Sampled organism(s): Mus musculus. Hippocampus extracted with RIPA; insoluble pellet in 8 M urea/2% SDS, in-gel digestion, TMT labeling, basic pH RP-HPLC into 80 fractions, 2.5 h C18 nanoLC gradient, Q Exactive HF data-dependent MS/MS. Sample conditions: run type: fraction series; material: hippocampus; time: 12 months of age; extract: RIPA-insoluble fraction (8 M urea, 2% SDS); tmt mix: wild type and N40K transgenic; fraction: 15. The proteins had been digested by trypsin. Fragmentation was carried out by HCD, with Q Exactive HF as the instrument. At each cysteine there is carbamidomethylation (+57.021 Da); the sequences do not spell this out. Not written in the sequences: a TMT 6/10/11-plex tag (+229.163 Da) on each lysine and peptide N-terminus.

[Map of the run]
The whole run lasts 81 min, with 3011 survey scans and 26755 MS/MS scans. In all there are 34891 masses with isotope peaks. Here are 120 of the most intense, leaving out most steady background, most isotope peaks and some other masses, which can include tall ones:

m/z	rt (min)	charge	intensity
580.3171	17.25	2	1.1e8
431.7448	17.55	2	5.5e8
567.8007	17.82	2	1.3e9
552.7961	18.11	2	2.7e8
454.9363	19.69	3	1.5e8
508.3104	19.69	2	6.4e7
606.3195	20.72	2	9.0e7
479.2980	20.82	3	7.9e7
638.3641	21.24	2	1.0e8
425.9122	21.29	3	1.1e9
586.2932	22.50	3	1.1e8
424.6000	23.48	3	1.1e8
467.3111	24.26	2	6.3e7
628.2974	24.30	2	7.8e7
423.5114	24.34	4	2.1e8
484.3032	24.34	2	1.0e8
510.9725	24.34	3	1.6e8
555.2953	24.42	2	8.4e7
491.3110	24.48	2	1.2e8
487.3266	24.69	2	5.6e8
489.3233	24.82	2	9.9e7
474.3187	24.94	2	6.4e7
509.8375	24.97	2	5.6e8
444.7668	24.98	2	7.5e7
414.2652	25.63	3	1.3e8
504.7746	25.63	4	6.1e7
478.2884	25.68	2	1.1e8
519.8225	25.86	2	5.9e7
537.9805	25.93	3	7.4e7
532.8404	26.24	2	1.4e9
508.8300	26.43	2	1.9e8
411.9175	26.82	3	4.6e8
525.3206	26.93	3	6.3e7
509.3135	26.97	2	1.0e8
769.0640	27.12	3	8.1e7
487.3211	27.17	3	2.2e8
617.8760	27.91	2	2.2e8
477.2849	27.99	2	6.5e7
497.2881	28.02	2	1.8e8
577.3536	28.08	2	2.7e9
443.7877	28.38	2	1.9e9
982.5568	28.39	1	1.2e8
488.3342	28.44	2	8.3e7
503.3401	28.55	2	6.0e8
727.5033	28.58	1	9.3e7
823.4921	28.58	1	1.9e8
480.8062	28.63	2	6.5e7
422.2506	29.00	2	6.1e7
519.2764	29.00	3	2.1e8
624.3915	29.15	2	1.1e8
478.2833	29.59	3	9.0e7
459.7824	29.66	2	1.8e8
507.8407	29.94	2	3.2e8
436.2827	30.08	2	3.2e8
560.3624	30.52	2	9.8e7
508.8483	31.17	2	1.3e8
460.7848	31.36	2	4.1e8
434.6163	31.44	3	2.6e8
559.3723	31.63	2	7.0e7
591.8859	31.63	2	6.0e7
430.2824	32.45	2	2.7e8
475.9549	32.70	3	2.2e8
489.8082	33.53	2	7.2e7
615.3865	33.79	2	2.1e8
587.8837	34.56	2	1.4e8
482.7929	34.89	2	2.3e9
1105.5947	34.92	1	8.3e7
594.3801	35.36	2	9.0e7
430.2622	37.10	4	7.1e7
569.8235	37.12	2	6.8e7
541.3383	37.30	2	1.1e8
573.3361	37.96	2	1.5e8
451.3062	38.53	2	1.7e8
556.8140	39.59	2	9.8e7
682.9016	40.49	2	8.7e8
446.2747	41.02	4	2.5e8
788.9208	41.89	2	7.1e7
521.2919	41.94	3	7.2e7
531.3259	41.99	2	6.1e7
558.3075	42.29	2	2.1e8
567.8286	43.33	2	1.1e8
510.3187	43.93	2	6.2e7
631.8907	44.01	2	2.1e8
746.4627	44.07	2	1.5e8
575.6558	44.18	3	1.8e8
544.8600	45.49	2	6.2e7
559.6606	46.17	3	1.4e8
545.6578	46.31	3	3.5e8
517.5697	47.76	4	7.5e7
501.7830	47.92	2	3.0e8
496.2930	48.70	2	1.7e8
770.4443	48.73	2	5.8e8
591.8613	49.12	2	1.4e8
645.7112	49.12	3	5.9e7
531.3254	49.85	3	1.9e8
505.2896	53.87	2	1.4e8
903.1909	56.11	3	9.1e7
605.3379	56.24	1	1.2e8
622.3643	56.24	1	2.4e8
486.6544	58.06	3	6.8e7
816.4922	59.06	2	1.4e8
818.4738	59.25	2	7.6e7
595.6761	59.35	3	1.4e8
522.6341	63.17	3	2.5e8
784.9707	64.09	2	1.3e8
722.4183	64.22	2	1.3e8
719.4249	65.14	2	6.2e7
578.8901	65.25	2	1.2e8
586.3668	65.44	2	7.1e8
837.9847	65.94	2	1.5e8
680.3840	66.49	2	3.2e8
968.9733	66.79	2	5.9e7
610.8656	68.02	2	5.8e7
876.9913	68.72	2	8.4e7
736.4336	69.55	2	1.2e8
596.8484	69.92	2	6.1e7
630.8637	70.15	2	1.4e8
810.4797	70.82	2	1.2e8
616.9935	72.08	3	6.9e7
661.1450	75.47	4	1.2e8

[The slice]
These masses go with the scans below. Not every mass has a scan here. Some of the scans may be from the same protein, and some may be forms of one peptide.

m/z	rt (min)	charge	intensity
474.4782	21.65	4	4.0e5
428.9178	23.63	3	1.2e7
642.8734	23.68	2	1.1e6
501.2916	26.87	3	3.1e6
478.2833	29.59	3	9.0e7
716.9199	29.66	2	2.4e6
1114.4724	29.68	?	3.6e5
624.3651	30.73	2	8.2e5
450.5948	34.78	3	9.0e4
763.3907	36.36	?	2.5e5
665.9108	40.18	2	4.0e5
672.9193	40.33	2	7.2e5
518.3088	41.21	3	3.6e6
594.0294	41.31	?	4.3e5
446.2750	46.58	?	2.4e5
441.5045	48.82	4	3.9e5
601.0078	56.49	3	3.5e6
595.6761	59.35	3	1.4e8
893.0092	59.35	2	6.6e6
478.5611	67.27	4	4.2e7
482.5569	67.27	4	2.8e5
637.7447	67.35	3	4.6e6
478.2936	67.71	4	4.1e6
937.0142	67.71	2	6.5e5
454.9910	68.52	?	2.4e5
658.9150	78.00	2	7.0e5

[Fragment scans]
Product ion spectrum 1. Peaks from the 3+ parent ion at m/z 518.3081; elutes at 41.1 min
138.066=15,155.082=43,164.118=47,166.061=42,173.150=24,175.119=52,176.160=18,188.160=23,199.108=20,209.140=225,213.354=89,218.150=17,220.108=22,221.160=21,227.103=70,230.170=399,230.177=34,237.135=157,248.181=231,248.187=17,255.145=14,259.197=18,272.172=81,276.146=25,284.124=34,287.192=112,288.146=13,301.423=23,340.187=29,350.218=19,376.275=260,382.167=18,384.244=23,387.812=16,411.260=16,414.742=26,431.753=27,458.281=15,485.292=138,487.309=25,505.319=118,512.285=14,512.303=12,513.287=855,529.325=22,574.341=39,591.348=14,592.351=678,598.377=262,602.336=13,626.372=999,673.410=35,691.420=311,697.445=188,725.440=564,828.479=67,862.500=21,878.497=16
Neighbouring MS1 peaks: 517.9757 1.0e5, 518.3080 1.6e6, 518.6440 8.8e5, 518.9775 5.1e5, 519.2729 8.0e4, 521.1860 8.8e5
Assignments: 376.275 y1 +K, 505.319 y2 +E, 592.351 y3 +S, 691.420 y4 +V, 828.479 y5 +H, 414.742 y5 2+, 287.192 b1 +G, 384.244 b2 +P, 513.287 b3 +E, 626.372 b4 +L, 725.440 b5 +V, 862.500 b6 +H, 431.753 b6 2+, 487.309 y2-H2O, 574.341 y3-H2O, 673.410 y4-H2O, 259.197 a1, 485.292 a3, 598.377 a4, 697.445 a5, 512.303 parent-H2O 3+, 199.108 internal PE-CO, 209.140 internal VH-CO, 227.103 internal PE, 237.135 internal VH, 340.187 internal PEL, 350.218 internal LVH, 230.170 tag ion
Top hit: GPELVHVSEK
Conf.: high, 99%
Protein: Disks large homolog 2 (Dlg2, Q91XM9) (or a close relative)

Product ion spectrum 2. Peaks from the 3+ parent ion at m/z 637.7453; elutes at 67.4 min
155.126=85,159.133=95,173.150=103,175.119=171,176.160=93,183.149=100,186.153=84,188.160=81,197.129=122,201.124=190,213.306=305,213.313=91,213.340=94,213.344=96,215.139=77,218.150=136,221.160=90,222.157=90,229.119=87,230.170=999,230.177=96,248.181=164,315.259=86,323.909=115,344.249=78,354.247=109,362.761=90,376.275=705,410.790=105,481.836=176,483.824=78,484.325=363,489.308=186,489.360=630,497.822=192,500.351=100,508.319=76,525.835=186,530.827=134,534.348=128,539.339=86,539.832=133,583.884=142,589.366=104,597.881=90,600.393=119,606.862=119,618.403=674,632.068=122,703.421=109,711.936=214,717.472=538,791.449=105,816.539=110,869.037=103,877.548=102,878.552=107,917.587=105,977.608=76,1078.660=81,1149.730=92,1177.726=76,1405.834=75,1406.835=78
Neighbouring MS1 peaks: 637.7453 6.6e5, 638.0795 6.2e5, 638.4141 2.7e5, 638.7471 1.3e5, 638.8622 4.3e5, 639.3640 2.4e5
Assignments: 376.275 y1 +K, 489.360 y2 +I, 618.403 y3 +E, 717.472 y4 +V, 816.539 y5 +V, 917.587 y6 +T, 497.822 b6 2+, 597.881 b8 2+ +TV, 711.936 b10 2+ +VE, 600.393 y3-H2O, 977.608 b6-NH3, 489.308 b6-NH3 2+, 1078.660 b7-NH3, 539.339 b7-H2O 2+, 539.832 b7-NH3 2+, 1177.726 b8-NH3, 589.366 b8-NH3 2+, 1405.834 b10-NH3, 703.421 b10-NH3 2+, 632.068 parent-NH3 3+, 201.124 internal TV, 229.119 internal VE, 230.170 tag ion, 1406.835 b10-NH3 13C
Top hit: RRPILETVVEIK
Conf.: high, 99%
Protein: Disks large homolog 2 (Dlg2, Q91XM9)

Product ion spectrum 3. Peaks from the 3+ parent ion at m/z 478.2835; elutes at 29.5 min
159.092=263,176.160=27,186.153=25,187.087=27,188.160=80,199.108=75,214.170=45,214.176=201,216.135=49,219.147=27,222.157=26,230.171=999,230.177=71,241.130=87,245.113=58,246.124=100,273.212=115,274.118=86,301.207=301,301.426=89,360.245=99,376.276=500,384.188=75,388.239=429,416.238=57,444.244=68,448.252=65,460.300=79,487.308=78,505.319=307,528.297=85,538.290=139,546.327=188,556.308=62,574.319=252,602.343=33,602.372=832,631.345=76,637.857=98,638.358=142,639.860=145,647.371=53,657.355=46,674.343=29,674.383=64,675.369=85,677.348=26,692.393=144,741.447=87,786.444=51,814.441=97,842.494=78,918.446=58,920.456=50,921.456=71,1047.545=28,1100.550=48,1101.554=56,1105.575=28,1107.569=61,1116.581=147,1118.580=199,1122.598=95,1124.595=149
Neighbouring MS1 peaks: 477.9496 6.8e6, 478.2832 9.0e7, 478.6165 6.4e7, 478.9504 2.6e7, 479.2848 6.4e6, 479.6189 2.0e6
Assignments: 376.276 y1 +K, 505.319 y2 +E, 602.372 y3 +P, 301.207 b1 +A, 388.239 b2 +S, 574.319 b3 +W, 675.369 b4 +T, 416.238 b5 2+ +R, 487.308 y2-H2O, 741.447 y4-NH3, 842.494 y5-NH3, 556.308 b3-H2O, 657.355 b4-H2O, 814.441 b5-NH3, 273.212 a1, 360.245 a2, 546.327 a3, 647.371 a4, 246.124 internal SW-CO, 274.118 internal SW, 159.092 imm(W), 230.171 tag ion
Top hit: ASWTRPEK
Conf.: high, 99%
Protein: Neural cell adhesion molecule 1 (Ncam1, A0A0A6YY91)

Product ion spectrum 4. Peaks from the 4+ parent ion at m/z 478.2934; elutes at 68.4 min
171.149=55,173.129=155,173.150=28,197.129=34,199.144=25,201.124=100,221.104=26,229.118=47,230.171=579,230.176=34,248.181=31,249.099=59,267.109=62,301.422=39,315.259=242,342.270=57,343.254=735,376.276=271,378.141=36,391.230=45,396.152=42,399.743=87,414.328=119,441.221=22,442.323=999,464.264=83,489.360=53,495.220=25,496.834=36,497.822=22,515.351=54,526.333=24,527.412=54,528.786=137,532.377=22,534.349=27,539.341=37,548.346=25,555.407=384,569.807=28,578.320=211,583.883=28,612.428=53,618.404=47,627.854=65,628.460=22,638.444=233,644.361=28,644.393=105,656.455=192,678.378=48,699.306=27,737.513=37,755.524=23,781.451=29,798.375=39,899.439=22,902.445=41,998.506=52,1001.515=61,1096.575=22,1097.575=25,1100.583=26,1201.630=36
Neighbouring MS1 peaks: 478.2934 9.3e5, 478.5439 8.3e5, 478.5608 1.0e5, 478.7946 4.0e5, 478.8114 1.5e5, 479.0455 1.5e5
Assignments: 376.276 y1 +K, 532.377 y2 +R, 399.743 y4 2+ +HE, 464.264 y5 2+ +E, 528.786 y6 2+ +E, 578.320 y7 2+ +V, 627.854 y8 2+ +V, 678.378 y9 2+ +T, 343.254 b1 +I, 442.323 b2 +V, 555.407 b3 +I, 656.455 b4 +T, 755.524 b5 +V, 515.351 y2-NH3, 644.393 y3-NH3, 781.451 y4-NH3, 391.230 y4-NH3 2+, 569.807 y7-NH3 2+, 638.444 b4-H2O, 737.513 b5-H2O, 315.259 a1, 414.328 a2, 527.412 a3, 628.460 a4, 171.149 internal VV-CO, 173.129 internal TV-CO, 199.144 internal VV, 201.124 internal TV, 229.118 internal VE, 249.099 internal EH-H2O, 267.109 internal EH, 378.141 internal EEH-H2O, 396.152 internal EEH, 495.220 internal VEEH, 230.171 tag ion
Top hit: IVITVVEEHERK
Conf.: high, 99%
Protein: Plectin (Plec, Q9QXS1)

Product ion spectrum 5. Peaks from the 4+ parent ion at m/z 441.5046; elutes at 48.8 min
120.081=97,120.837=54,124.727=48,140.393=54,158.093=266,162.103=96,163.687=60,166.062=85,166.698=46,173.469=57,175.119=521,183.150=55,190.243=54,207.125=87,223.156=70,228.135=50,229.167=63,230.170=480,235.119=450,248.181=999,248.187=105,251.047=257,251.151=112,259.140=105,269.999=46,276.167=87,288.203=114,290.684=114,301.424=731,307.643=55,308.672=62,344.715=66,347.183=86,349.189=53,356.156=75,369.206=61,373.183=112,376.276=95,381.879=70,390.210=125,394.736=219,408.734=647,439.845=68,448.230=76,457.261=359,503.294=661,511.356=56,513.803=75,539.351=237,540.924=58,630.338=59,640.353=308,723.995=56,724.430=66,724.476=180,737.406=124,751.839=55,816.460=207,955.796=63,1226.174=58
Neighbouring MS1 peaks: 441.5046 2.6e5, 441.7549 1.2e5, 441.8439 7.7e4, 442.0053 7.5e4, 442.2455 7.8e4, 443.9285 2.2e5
Assignments: 175.119 y1 +R, 276.167 y2 +T, 390.210 y3 +N, 503.294 y4 +L, 640.353 y5 +H, 737.406 y6 +P, 369.206 y6 2+, 816.460 b5, 408.734 b5 2+, 457.261 b6 2+ +P, 513.803 b7 2+ +L, 158.093 y1-NH3, 259.140 y2-NH3, 373.183 y3-NH3, 539.351 b3-NH3, 230.170 tag ion
Top hit: RGIMEPLPHLNTR
Conf.: high, 99%
Protein: Transcription factor HIVEP2 (Hivep2, Q3UHF7)

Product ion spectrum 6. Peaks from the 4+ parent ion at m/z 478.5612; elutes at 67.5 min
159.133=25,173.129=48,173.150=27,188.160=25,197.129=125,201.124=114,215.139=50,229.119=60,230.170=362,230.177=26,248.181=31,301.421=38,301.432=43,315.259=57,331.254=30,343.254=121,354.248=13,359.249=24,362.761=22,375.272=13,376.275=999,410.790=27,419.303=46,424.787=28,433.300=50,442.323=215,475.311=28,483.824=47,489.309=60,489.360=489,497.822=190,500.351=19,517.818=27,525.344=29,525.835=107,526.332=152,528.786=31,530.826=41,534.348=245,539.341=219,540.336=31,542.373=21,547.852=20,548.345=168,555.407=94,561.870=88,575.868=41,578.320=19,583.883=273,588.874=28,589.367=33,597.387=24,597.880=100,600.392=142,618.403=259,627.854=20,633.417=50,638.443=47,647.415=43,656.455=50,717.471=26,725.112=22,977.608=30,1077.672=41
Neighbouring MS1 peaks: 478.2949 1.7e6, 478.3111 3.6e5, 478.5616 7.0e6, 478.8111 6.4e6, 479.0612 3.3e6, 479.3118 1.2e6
The same neutral mass as scan 2, in a different charge state and at about the same time. Shared peaks include scan 2's b6 2+, b8 2+, y1, y2, y3 and y4.
Assignments: 376.275 y1 +K, 489.360 y2 +I, 618.403 y3 +E, 717.471 y4 +V, 542.373 b2 +RR, 433.300 b5 2+ +PIL, 497.822 b6 2+ +E, 548.345 b7 2+ +T, 597.880 b8 2+ +V, 647.415 b9 2+ +V, 359.249 y1-NH3, 600.392 y3-H2O, 525.344 b2-NH3, 424.787 b5-NH3 2+, 977.608 b6-NH3, 489.309 b6-NH3 2+, 1077.672 b7-H2O, 539.341 b7-H2O 2+, 588.874 b8-H2O 2+, 589.367 b8-NH3 2+, 173.129 internal TV-CO, 201.124 internal TV, 229.119 internal VE, 230.170 tag ion
Top hit: RRPILETVVEIK
Conf.: high, 99%
Protein: Disks large homolog 2 (Dlg2, Q91XM9)

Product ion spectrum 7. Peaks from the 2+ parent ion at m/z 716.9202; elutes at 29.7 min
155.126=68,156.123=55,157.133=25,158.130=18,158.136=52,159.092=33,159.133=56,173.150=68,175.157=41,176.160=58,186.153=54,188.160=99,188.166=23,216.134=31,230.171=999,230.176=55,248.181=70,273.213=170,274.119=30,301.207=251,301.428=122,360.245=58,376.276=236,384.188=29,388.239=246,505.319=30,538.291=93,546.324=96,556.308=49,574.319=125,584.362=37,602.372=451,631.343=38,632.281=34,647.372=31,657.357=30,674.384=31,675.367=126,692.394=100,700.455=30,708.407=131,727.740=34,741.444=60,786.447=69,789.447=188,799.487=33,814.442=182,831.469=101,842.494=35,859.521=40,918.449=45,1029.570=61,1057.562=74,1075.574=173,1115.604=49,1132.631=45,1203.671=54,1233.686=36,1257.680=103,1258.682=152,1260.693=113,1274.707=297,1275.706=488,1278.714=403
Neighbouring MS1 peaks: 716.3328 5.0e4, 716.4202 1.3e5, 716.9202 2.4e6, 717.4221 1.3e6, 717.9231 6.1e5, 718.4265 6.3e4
The same neutral mass as scan 3, at another charge and at about the same time. The peaks in common include that scan's b1, b2, b3, b4, y1, y2 and y3.
Assignments: 376.276 y1 +K, 505.319 y2 +E, 602.372 y3 +P, 859.521 y5 +TR, 1132.631 y7 +SW, 301.207 b1 +A, 388.239 b2 +S, 574.319 b3 +W, 675.367 b4 +T, 831.469 b5 +R, 1057.562 b7 +PE, 584.362 y3-H2O, 741.444 y4-NH3, 842.494 y5-NH3, 1115.604 y7-NH3, 556.308 b3-H2O, 657.357 b4-H2O, 814.442 b5-NH3, 273.213 a1, 360.245 a2, 546.324 a3, 647.372 a4, 1029.570 a7, 708.407 parent-NH3 2+, 159.092 imm(W), 230.171 tag ion
Top hit: ASWTRPEK
Conf.: high, 99%
Protein: Neural cell adhesion molecule 1 (Ncam1, A0A0A6YY91)

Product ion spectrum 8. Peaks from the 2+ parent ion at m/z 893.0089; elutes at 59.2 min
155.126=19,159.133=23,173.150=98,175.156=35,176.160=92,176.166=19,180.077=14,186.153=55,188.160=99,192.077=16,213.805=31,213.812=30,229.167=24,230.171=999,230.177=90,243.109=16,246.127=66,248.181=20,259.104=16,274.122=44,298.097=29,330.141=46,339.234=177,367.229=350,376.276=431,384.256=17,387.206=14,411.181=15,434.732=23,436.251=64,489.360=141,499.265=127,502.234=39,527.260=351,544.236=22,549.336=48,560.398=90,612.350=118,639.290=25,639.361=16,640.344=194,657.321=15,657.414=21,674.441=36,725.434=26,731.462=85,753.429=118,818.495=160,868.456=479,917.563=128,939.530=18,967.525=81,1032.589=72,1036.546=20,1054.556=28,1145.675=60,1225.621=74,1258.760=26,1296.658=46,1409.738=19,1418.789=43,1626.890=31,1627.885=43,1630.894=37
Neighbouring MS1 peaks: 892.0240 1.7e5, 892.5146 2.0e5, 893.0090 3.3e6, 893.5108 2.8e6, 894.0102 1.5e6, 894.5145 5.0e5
Assignments: 376.276 y1 +K, 489.360 y2 +I, 560.398 y3 +A, 674.441 y4 +N, 731.462 y5 +G, 818.495 y6 +S, 917.563 y7 +V, 1032.589 y8 +D, 1145.675 y9 +L, 1258.760 y10 +I, 1418.789 y11 +C, 367.229 b1 +H, 527.260 b2 +C, 640.344 b3 +I, 753.429 b4 +L, 868.456 b5 +D, 967.525 b6 +V, 1054.556 b7 +S, 1225.621 b9 +GN, 1296.658 b10 +A, 1409.738 b11 +I, 657.414 y4-NH3, 1036.546 b7-H2O, 339.234 a1, 499.265 a2, 612.350 a3, 725.434 a4, 939.530 a6, 243.109 internal GNA, 246.127 internal CI-CO, 259.104 internal SGN, 274.122 internal CI, 330.141 internal SGNA, 387.206 internal CIL, 502.234 internal CILD, 230.171 tag ion
Top hit: HCILDVSGNAIK
Conf.: high, 99%
Protein: Disks large homolog 2 (Dlg2, Q91XM9) (or a close relative)

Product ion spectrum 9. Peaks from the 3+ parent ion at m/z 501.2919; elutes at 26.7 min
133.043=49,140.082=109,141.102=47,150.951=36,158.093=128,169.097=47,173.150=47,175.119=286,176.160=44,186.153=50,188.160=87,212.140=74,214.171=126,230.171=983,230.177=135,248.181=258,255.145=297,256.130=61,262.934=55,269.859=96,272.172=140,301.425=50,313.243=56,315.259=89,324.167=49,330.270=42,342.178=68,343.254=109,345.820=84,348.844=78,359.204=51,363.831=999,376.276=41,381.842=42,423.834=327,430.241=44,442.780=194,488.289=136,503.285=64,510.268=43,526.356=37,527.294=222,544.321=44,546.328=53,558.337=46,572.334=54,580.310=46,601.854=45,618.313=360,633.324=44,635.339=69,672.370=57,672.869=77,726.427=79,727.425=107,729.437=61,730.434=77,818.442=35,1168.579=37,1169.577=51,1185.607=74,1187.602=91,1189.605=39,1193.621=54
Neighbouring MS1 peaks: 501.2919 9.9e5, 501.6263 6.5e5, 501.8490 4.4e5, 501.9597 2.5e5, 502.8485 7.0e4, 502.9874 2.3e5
Assignments: 175.119 y1 +R, 272.172 y2 +P, 359.204 y3 +S, 430.241 y4 +A, 527.294 y5 +P, 442.780 y6 2+ +K, 580.310 y8 2+ +CD, 343.254 b1 +L, 503.285 b2 +C, 618.313 b3 +D, 488.289 b4 2+ +K, 572.334 b6 2+ +PA, 158.093 y1-NH3, 255.145 y2-NH3, 342.178 y3-NH3, 510.268 y5-NH3, 315.259 a1, 256.130 internal PAS, 526.356 internal KPA, 633.324 internal CDK, 133.043 imm(C(cam)), 230.171 tag ion
Top hit: LCDKPASPR
Conf.: high, 99%
Protein: Disks large homolog 2 (Dlg2, Q91XM9)

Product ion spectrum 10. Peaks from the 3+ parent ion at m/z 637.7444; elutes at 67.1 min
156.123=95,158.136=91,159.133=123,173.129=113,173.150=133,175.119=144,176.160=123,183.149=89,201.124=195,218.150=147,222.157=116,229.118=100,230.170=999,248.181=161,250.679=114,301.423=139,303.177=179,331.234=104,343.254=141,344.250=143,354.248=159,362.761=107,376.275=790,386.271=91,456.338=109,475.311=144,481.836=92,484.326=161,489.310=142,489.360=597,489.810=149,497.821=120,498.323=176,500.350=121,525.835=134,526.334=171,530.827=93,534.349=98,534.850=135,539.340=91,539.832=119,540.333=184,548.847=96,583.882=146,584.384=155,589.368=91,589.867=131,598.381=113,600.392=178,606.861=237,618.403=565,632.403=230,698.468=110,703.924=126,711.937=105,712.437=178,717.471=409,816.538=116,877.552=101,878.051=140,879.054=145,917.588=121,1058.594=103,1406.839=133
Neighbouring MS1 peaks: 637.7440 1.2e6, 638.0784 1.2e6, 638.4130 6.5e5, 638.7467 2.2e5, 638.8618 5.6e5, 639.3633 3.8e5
The same precursor as scan 2 and at about the same time. Recurring here: that scan's b6 2+, b10 2+, y1, y2, y3, y4, y5 and y6.
Assignments: 376.275 y1 +K, 489.360 y2 +I, 618.403 y3 +E, 717.471 y4 +V, 816.538 y5 +V, 917.588 y6 +T, 386.271 b1 +R, 497.821 b6 2+, 711.937 b10 2+, 600.392 y3-H2O, 489.310 b6-NH3 2+, 539.340 b7-H2O 2+, 539.832 b7-NH3 2+, 589.368 b8-NH3 2+, 230.170 tag ion, 489.810 b6-NH3 2+ 13C, 589.867 b8-NH3 2+ 13C, 712.437 b10 2+ 13C
Top hit: RRPILETVVEIK
Conf.: high, 99%
Protein: Disks large homolog 2 (Dlg2, Q91XM9)

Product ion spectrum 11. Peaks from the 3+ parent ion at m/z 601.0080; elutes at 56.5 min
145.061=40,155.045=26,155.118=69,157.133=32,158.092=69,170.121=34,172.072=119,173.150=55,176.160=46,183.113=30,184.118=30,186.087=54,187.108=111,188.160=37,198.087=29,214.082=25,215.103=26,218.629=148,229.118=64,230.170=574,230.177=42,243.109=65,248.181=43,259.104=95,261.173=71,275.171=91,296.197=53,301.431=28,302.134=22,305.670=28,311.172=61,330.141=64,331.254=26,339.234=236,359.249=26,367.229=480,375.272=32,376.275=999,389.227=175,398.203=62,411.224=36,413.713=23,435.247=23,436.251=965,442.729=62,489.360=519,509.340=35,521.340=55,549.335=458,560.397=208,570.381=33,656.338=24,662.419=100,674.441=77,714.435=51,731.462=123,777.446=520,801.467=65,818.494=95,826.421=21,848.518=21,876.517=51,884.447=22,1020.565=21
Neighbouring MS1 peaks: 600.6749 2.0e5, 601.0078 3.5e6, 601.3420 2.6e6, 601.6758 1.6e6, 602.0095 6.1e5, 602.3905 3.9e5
Assignments: no assignments
Top hit: no confident match

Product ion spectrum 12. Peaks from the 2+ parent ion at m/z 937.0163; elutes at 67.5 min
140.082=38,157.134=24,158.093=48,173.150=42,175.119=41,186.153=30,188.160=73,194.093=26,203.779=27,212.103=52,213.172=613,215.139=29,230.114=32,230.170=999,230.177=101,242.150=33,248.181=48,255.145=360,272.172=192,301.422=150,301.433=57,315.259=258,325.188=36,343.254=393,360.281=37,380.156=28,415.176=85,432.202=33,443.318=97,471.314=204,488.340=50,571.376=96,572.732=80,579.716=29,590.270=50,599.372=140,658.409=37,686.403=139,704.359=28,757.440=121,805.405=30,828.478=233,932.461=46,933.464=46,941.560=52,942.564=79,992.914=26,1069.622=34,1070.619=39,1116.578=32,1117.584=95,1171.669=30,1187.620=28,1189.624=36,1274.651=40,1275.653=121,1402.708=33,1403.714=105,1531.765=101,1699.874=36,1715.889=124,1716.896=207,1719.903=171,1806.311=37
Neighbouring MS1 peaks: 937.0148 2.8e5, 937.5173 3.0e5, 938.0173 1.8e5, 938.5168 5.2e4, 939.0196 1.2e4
Assignments: 175.119 y1 +R, 272.172 y2 +P, 432.202 y3 +C, 590.270 y5 +AS, 932.461 y8 +QTL, 1116.578 y10 +AL, 1187.620 y11 +A, 1274.651 y12 +S, 1402.708 y13 +Q, 343.254 b1 +L, 471.314 b2 +Q, 599.372 b3 +Q, 686.403 b4 +S, 757.440 b5 +A, 828.478 b6 +A, 941.560 b7 +L, 1069.622 b8 +Q, 158.093 y1-NH3, 255.145 y2-NH3, 415.176 y3-NH3, 315.259 a1, 443.318 a2, 571.376 a3, 658.409 a4, 212.103 internal QT-H2O, 215.139 internal TL, 230.114 internal QT, 242.150 internal LQ, 230.170 tag ion, 933.464 y8 13C, 1070.619 b8 13C
Top hit: LQQSAALQTLASCPR
Conf.: high, 99%
Protein: Geranylgeranyl transferase type-2 subunit alpha (Rabggta, Q9JHK4)

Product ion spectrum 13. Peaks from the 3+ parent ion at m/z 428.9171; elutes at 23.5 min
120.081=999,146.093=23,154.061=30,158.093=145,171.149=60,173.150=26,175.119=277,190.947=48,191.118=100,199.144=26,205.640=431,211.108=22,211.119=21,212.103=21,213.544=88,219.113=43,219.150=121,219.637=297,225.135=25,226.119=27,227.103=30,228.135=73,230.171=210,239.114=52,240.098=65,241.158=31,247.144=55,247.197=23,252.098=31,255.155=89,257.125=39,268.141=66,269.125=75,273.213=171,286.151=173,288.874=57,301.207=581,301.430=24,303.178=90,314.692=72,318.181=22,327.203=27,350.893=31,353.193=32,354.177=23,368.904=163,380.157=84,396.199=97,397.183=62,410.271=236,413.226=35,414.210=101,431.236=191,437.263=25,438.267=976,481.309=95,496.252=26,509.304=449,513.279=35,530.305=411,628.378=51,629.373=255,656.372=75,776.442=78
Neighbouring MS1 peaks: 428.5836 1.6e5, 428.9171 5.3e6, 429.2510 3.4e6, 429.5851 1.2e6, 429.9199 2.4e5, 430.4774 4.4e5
Assignments: 175.119 y1 +R, 303.178 y2 +Q, 431.236 y3 +Q, 530.305 y4 +V, 629.373 y5 +V, 776.442 y6 +F, 301.207 b1 +A, 438.267 b2 +H, 219.637 b2 2+, 509.304 b3 +A, 255.155 b3 2+, 656.372 b4 +F, 158.093 y1-NH3, 286.151 y2-NH3, 413.226 y3-H2O, 414.210 y3-NH3, 513.279 y4-NH3, 273.213 a1, 410.271 a2, 481.309 a3, 628.378 a4, 171.149 internal VV-CO, 191.118 internal AF-CO, 199.144 internal VV, 219.113 internal AF, 219.150 internal FV-CO, 228.135 internal VQ, 247.144 internal FV, 257.125 internal QQ, 318.181 internal AFV, 327.203 internal VVQ, 120.081 imm(F), 230.171 tag ion
Top hit: AHAFVVQQR
Conf.: high, 99%
Protein: Plectin (Plec, Q9QXS1)

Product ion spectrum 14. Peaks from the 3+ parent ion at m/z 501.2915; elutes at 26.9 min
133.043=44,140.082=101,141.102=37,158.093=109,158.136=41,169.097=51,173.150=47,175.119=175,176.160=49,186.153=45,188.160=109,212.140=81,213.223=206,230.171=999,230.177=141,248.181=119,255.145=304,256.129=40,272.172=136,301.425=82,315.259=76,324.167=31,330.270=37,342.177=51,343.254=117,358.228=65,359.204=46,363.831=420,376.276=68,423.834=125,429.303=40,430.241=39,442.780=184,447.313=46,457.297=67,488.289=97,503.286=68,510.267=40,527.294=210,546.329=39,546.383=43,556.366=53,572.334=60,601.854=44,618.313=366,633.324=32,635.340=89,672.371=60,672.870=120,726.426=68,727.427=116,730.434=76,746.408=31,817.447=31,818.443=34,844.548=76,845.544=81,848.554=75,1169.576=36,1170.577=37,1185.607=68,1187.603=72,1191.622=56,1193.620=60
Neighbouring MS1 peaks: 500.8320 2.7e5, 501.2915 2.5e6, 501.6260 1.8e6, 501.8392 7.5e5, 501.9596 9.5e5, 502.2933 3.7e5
Same precursor as scan 9 and at about the same time. The peaks in common include scan 9's b4 2+, b6 2+, y1, y2, y3, y4, y5 and y6 2+.
Assignments: 175.119 y1 +R, 272.172 y2 +P, 359.204 y3 +S, 430.241 y4 +A, 527.294 y5 +P, 442.780 y6 2+ +K, 343.254 b1 +L, 503.286 b2 +C, 618.313 b3 +D, 488.289 b4 2+ +K, 572.334 b6 2+ +PA, 158.093 y1-NH3, 255.145 y2-NH3, 342.177 y3-NH3, 510.267 y5-NH3, 315.259 a1, 256.129 internal PAS, 633.324 internal CDK, 133.043 imm(C(cam)), 230.171 tag ion
Top hit: LCDKPASPR
Conf.: high, 99%
Protein: Disks large homolog 2 (Dlg2, Q91XM9)

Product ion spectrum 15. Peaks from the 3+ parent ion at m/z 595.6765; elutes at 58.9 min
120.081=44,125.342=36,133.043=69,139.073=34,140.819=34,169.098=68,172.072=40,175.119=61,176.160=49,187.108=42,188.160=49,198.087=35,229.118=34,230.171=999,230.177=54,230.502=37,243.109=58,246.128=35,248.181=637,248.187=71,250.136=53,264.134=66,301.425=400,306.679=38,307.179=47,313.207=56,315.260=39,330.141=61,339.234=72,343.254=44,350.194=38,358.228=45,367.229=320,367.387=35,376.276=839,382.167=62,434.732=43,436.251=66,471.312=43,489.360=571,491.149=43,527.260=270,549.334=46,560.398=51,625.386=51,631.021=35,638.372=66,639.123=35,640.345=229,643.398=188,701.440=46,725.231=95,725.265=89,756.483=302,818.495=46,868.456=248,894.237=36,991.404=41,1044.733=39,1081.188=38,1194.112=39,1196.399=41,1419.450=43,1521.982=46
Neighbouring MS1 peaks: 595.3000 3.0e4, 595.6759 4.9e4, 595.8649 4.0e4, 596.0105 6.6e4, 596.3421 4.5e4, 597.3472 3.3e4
Same neutral mass as scan 8, at another charge and at about the same time. Recurring here: that scan's b1, b2, b3, b5, y1, y2, y3 and y6.
Assignments: 376.276 y1 +K, 489.360 y2 +I, 560.398 y3 +A, 818.495 y6 +SGN, 367.229 b1 +H, 527.260 b2 +C, 264.134 b2 2+, 640.345 b3 +I, 868.456 b5 +LD, 434.732 b5 2+, 339.234 a1, 243.109 internal GNA, 330.141 internal SGNA, 133.043 imm(C(cam)), 230.171 tag ion
Top hit: HCILDVSGNAIK
Conf.: high, 99%
Protein: Disks large homolog 2 (Dlg2, Q91XM9) (or a close relative)

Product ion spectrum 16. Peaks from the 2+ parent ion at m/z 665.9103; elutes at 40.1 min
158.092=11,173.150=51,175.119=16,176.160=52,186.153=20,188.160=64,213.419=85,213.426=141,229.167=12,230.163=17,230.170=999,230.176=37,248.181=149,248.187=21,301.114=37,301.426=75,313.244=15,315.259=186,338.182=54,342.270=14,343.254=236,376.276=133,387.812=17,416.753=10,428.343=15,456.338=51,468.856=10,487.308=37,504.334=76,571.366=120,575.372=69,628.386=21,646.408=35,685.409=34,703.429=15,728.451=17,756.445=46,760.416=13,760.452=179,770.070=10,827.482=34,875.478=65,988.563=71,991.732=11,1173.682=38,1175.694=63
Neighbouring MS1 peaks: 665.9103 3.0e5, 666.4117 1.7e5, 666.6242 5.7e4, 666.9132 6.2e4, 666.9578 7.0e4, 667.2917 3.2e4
Assignments: 376.276 y1 +K, 504.334 y2 +Q, 575.372 y3 +A, 646.408 y4 +A, 703.429 y5 +G, 760.452 y6 +G, 875.478 y7 +D, 988.563 y8 +I, 343.254 b1 +I, 456.338 b2 +I, 571.366 b3 +D, 628.386 b4 +G, 685.409 b5 +G, 756.445 b6 +A, 827.482 b7 +A, 487.308 y2-NH3, 315.259 a1, 428.343 a2, 728.451 a6, 301.114 internal DGGA, 230.170 tag ion
Top hit: IIDGGAAQK
Conf.: high, 99%
Protein: Disks large homolog 2 (Dlg2, Q91XM9)

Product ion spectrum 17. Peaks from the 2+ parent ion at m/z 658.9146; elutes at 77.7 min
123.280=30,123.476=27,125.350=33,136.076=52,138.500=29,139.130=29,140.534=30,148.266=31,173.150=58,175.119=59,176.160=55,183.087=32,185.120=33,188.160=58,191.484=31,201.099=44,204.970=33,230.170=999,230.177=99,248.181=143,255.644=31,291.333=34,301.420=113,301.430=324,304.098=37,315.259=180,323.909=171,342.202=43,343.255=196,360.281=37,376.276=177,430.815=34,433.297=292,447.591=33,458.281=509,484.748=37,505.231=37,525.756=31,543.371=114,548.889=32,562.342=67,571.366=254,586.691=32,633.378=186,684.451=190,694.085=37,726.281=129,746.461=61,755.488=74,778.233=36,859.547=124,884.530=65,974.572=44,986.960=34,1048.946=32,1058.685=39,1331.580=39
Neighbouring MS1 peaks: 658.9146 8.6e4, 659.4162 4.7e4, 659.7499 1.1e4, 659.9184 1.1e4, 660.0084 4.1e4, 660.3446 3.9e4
Assignments: 376.276 y1 +K, 433.297 y2 +G, 562.342 y3 +E, 633.378 y4 +A, 746.461 y5 +L, 859.547 y6 +L, 974.572 y7 +D, 343.255 b1 +I, 458.281 b2 +D, 571.366 b3 +L, 684.451 b4 +L, 755.488 b5 +A, 884.530 b6 +E, 315.259 a1, 543.371 a3, 342.202 internal DLL, 230.170 tag ion
Top hit: IDLLAEGK
Conf.: high, 99%
Protein: Selenocysteine-specific elongation factor (Eefsec, Q9JHW4)

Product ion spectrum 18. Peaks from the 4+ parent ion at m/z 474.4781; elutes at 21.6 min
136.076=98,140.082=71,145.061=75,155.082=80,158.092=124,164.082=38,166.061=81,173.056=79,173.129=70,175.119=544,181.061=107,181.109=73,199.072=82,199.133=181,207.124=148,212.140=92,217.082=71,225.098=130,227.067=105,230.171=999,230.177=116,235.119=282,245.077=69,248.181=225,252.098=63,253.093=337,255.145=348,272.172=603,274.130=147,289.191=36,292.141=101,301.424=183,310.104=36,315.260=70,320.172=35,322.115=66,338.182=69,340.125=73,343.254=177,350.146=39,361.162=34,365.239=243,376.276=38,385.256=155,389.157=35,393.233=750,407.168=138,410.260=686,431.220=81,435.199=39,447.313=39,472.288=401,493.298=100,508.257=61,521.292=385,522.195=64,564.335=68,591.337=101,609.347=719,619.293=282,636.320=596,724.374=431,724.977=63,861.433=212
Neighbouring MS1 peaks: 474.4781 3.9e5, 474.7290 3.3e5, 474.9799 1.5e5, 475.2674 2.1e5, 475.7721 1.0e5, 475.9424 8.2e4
Assignments: 175.119 y1 +R, 272.172 y2 +P, 385.256 y3 +L, 472.288 y4 +S, 609.347 y5 +H, 724.374 y6 +D, 861.433 y7 +H, 431.220 y7 2+, 508.257 y9 2+ +GP, 393.233 b1 +Y, 521.292 b2 +Q, 636.320 b3 +D, 158.092 y1-NH3, 255.145 y2-NH3, 591.337 y5-H2O, 619.293 b3-NH3, 365.239 a1, 493.298 a2, 145.061 internal DG-CO, 155.082 internal GP, 173.056 internal DG, 207.124 internal PH-CO, 217.082 internal DE-CO, 225.098 internal HS, 227.067 internal DE-H2O, 235.119 internal PH, 245.077 internal DE, 253.093 internal HD, 292.141 internal GPH, 320.172 internal HSL-H2O, 322.115 internal DHS-H2O, 338.182 internal HSL, 340.125 internal DHS, 350.146 internal PHD, 407.168 internal DGPH, 136.076 imm(Y), 230.171 tag ion
Top hit: YQDEDGPHDHSLPR
Conf.: high, 99%
Protein: Disks large homolog 2 (Dlg2, Q91XM9)

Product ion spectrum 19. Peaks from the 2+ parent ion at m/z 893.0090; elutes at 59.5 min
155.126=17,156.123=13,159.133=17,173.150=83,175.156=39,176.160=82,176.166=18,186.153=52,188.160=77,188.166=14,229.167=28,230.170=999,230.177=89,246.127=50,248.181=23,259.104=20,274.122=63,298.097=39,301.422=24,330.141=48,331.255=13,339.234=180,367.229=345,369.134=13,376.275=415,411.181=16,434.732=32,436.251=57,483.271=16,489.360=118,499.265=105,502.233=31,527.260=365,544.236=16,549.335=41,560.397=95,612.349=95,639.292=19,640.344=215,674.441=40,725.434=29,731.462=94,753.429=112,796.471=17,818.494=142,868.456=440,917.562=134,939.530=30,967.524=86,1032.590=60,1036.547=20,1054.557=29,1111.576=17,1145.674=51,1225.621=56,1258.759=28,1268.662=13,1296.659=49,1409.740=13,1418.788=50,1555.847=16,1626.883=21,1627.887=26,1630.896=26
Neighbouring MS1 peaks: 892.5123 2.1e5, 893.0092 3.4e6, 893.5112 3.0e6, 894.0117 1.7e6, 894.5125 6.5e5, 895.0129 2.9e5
Same precursor as scan 8 and at about the same time. Recurring here: that scan's y4, y5, y6, y7, y8, y9, y10 and y11.
Assignments: 376.275 y1 +K, 489.360 y2 +I, 560.397 y3 +A, 674.441 y4 +N, 731.462 y5 +G, 818.494 y6 +S, 917.562 y7 +V, 1032.590 y8 +D, 1145.674 y9 +L, 1258.759 y10 +I, 1418.788 y11 +C, 367.229 b1 +H, 527.260 b2 +C, 640.344 b3 +I, 753.429 b4 +L, 868.456 b5 +D, 967.524 b6 +V, 1054.557 b7 +S, 1111.576 b8 +G, 1225.621 b9 +N, 1296.659 b10 +A, 1409.740 b11 +I, 1036.547 b7-H2O, 339.234 a1, 499.265 a2, 612.349 a3, 725.434 a4, 939.530 a6, 1268.662 a10, 246.127 internal CI-CO, 259.104 internal SGN, 274.122 internal CI, 330.141 internal SGNA, 502.233 internal CILD, 230.170 tag ion
Top hit: HCILDVSGNAIK
Conf.: high, 99%
Protein: Disks large homolog 2 (Dlg2, Q91XM9) (or a close relative)

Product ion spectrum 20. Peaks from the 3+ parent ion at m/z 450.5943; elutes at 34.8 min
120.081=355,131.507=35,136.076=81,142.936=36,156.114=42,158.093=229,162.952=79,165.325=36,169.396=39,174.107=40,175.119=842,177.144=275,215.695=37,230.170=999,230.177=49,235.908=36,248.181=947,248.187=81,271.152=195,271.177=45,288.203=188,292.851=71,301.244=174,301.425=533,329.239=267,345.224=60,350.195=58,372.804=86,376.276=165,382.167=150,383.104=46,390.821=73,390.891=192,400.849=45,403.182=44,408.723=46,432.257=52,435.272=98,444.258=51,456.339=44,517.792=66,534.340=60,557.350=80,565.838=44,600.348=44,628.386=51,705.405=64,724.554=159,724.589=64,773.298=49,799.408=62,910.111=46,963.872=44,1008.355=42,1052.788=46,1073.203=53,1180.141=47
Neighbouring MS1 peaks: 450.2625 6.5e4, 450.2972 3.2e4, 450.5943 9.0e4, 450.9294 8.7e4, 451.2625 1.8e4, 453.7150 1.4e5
Assignments: 175.119 y1 +R, 288.203 y2 +L, 435.272 y3 +F, 534.340 y4 +V, 705.405 y6 +GN, 329.239 b1 +V, 408.723 b5 2+, 158.093 y1-NH3, 271.177 y2-NH3, 799.408 b5-NH3, 301.244 a1, 120.081 imm(F), 230.170 tag ion
Top hit: VCRGNVFLR
Conf.: high, 99%
Protein: V-type proton ATPase 116 kDa subunit a 1 (Atp6v0a1, Q9Z1G4)

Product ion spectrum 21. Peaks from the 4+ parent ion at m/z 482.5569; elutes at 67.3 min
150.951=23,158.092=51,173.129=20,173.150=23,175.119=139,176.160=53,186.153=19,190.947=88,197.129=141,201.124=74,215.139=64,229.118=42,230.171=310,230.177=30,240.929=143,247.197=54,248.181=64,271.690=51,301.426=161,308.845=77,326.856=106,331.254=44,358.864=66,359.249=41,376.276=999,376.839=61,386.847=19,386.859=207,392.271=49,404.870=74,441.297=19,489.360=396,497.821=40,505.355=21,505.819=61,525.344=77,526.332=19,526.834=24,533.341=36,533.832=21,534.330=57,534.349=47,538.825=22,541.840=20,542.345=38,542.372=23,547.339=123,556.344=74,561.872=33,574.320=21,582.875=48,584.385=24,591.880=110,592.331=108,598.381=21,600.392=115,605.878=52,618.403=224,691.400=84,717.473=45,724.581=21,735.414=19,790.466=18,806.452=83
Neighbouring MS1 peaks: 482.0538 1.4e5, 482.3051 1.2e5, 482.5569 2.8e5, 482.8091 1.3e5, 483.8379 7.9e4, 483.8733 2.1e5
Against scan 6, the neutral mass is about 15.98 Da heavier. Recurring here: that scan's b2, y1, y2, y3 and y4. Moved by the same mass, divided by the ion's charge: scan 6's b5 2+ to 441.297, b6 2+ to 505.819, b7 2+ to 556.344, b8 2+ to 605.878.
Assignments: 376.276 y1 +K, 489.360 y2 +I, 618.403 y3 +E, 717.473 y4 +V, 542.372 b2 +RR, 271.690 b2 2+, 441.297 b5 2+ +P(+15.99)IL, 505.819 b6 2+ +E, 556.344 b7 2+ +T, 605.878 b8 2+ +V, 359.249 y1-NH3, 600.392 y3-H2O, 525.344 b2-NH3, 547.339 b7-H2O 2+, 173.129 internal TV-CO, 201.124 internal TV, 229.118 internal VE, 230.171 tag ion
Top hit: RRP(+15.99)ILETVVEIK
Conf.: medium, 70%
Not ruled out: something unlisted, very low, 30%
Protein: Disks large homolog 2 (Dlg2, Q91XM9), if the peptide is right

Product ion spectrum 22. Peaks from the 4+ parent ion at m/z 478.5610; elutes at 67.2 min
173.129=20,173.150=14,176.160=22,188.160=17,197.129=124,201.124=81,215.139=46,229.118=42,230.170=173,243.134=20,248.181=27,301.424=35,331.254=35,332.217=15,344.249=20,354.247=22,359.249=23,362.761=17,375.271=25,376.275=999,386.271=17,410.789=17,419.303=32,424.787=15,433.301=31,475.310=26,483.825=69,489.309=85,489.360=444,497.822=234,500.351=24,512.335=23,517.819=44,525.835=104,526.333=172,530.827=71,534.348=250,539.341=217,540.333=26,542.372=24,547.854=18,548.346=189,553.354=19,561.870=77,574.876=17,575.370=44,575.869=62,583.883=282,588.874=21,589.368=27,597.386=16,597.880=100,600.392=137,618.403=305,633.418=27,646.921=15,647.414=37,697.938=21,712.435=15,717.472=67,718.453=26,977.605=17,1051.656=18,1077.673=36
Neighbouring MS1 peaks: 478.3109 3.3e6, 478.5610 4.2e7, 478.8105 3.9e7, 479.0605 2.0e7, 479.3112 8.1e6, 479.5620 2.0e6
Same precursor as scan 6 and at about the same time. Shared peaks include that scan's b6 2+, b7 2+, b8 2+, b9 2+, y1, y2, y3 and y4.
Assignments: 376.275 y1 +K, 489.360 y2 +I, 618.403 y3 +E, 717.472 y4 +V, 386.271 b1 +R, 542.372 b2 +R, 433.301 b5 2+ +PIL, 497.822 b6 2+ +E, 332.217 b6 3+, 548.346 b7 2+ +T, 597.880 b8 2+ +V, 647.414 b9 2+ +V, 359.249 y1-NH3, 600.392 y3-H2O, 424.787 b5-NH3 2+, 977.605 b6-NH3, 489.309 b6-NH3 2+, 1077.673 b7-H2O, 539.341 b7-H2O 2+, 588.874 b8-H2O 2+, 589.368 b8-NH3 2+, 173.129 internal TV-CO, 201.124 internal TV, 215.139 internal LE-CO, 229.118 internal VE, 243.134 internal LE, 230.170 tag ion
Top hit: RRPILETVVEIK
Conf.: high, 99%
Protein: Disks large homolog 2 (Dlg2, Q91XM9)

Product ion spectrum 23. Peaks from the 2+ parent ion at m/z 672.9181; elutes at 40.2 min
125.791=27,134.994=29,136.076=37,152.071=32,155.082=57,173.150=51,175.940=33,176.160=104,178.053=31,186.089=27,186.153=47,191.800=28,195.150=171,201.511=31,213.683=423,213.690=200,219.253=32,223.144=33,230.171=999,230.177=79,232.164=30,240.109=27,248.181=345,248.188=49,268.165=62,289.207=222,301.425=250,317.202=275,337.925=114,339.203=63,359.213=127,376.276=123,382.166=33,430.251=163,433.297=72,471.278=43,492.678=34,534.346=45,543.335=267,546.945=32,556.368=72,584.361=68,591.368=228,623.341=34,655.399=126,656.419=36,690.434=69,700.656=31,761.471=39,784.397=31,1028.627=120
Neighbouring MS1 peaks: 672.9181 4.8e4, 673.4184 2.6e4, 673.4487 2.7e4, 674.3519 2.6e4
Assignments: 376.276 y1 +K, 433.297 y2 +G, 534.346 y3 +T, 591.368 y4 +G, 690.434 y5 +V, 761.471 y6 +A, 1028.627 y9 +PGL, 317.202 b1 +S, 471.278 b3 +PG, 584.361 b4 +L, 655.399 b5 +A, 289.207 a1, 556.368 a4, 268.165 internal PGL, 339.203 internal PGLA, 230.171 tag ion
Top hit: SPGLAVGTGK
Conf.: high, 99%
Protein: Uncharacterized protein C19orf44 homolog (Q922C1)

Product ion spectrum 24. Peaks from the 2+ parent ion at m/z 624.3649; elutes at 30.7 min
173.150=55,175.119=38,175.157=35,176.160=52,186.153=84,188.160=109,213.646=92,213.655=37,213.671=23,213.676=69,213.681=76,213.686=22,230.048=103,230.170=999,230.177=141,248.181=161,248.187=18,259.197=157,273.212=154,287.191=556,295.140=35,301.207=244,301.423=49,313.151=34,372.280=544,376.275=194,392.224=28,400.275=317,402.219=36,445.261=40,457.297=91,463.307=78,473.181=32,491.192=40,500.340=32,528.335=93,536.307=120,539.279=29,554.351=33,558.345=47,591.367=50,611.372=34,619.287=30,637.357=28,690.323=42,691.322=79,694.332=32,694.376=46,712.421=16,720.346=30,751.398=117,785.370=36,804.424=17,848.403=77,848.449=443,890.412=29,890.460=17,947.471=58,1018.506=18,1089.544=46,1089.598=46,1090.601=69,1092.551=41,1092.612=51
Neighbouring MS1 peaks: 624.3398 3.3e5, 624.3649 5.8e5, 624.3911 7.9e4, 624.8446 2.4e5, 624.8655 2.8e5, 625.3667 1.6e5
Assignments: 376.275 y1 +K, 536.307 y2 +C, 637.357 y3 +T, 694.376 y4 +G, 751.398 y5 +G, 848.449 y6 +P, 287.191 b1 +G, 400.275 b2 +L, 554.351 b4 +PG, 611.372 b5 +G, 712.421 b6 +T, 259.197 a1, 372.280 a2, 313.151 internal PGGT, 473.181 internal PGGTC, 230.170 tag ion
Top hit: GLPGGTCK
Conf.: high, 99%
Protein: MICOS complex subunit Mic25 (Chchd6, Q91VN4)

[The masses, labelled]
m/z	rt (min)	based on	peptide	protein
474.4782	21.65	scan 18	YQDEDGPHDHSLPR	Dlg2
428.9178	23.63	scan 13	AHAFVVQQR	Plec
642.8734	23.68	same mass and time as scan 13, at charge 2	AHAFVVQQR	Plec
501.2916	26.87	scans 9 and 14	LCDKPASPR	Dlg2
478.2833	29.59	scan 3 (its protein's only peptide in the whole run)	ASWTRPEK	Ncam1 (rests on one peptide)
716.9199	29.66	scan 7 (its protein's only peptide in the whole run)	ASWTRPEK	Ncam1 (rests on one peptide)
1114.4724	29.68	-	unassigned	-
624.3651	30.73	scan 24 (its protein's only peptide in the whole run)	GLPGGTCK	Chchd6 (rests on one peptide)
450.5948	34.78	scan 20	VCRGNVFLR	Atp6v0a1
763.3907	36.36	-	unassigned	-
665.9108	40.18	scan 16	IIDGGAAQK	Dlg2
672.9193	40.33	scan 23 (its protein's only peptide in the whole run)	SPGLAVGTGK	Uncharacterized protein C19orf44 homolog (Q922C1) (rests on one peptide)
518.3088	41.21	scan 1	GPELVHVSEK	Dlg2 (or a close relative)
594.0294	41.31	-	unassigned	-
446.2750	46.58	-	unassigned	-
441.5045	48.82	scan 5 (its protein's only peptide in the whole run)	RGIMEPLPHLNTR	Hivep2 (rests on one peptide)
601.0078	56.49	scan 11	unassigned	-
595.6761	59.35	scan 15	HCILDVSGNAIK	Dlg2 (or a close relative)
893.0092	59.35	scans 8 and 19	HCILDVSGNAIK	Dlg2 (or a close relative)
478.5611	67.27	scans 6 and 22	RRPILETVVEIK	Dlg2
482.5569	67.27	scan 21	RRP(+15.99)ILETVVEIK (uncertain)	Dlg2, if the peptide is right
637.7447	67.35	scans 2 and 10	RRPILETVVEIK	Dlg2
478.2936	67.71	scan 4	IVITVVEEHERK	Plec
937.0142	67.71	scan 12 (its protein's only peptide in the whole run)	LQQSAALQTLASCPR	Rabggta (rests on one peptide)
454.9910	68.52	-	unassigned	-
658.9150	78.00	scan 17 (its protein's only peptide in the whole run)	IDLLAEGK	Eefsec (rests on one peptide)

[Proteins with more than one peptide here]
- Scans 1, 2, 6, 8, 9, 10, 14, 15, 16, 18, 19 and 22: 6 peptides of Disks large homolog 2 (Dlg2, Q91XM9). These scans cover residues 18-31, 38-47, 184-195, 227-235, 354-362 and 753-764 of its 852 residues. 2 of the peptides could also come from a close relative. Scan 21 may belong here too.
- Scans 4 and 13: 2 peptides of Plectin (Plec, Q9QXS1). These scans cover residues 2198-2206 and 3102-3113 of its 4691 residues.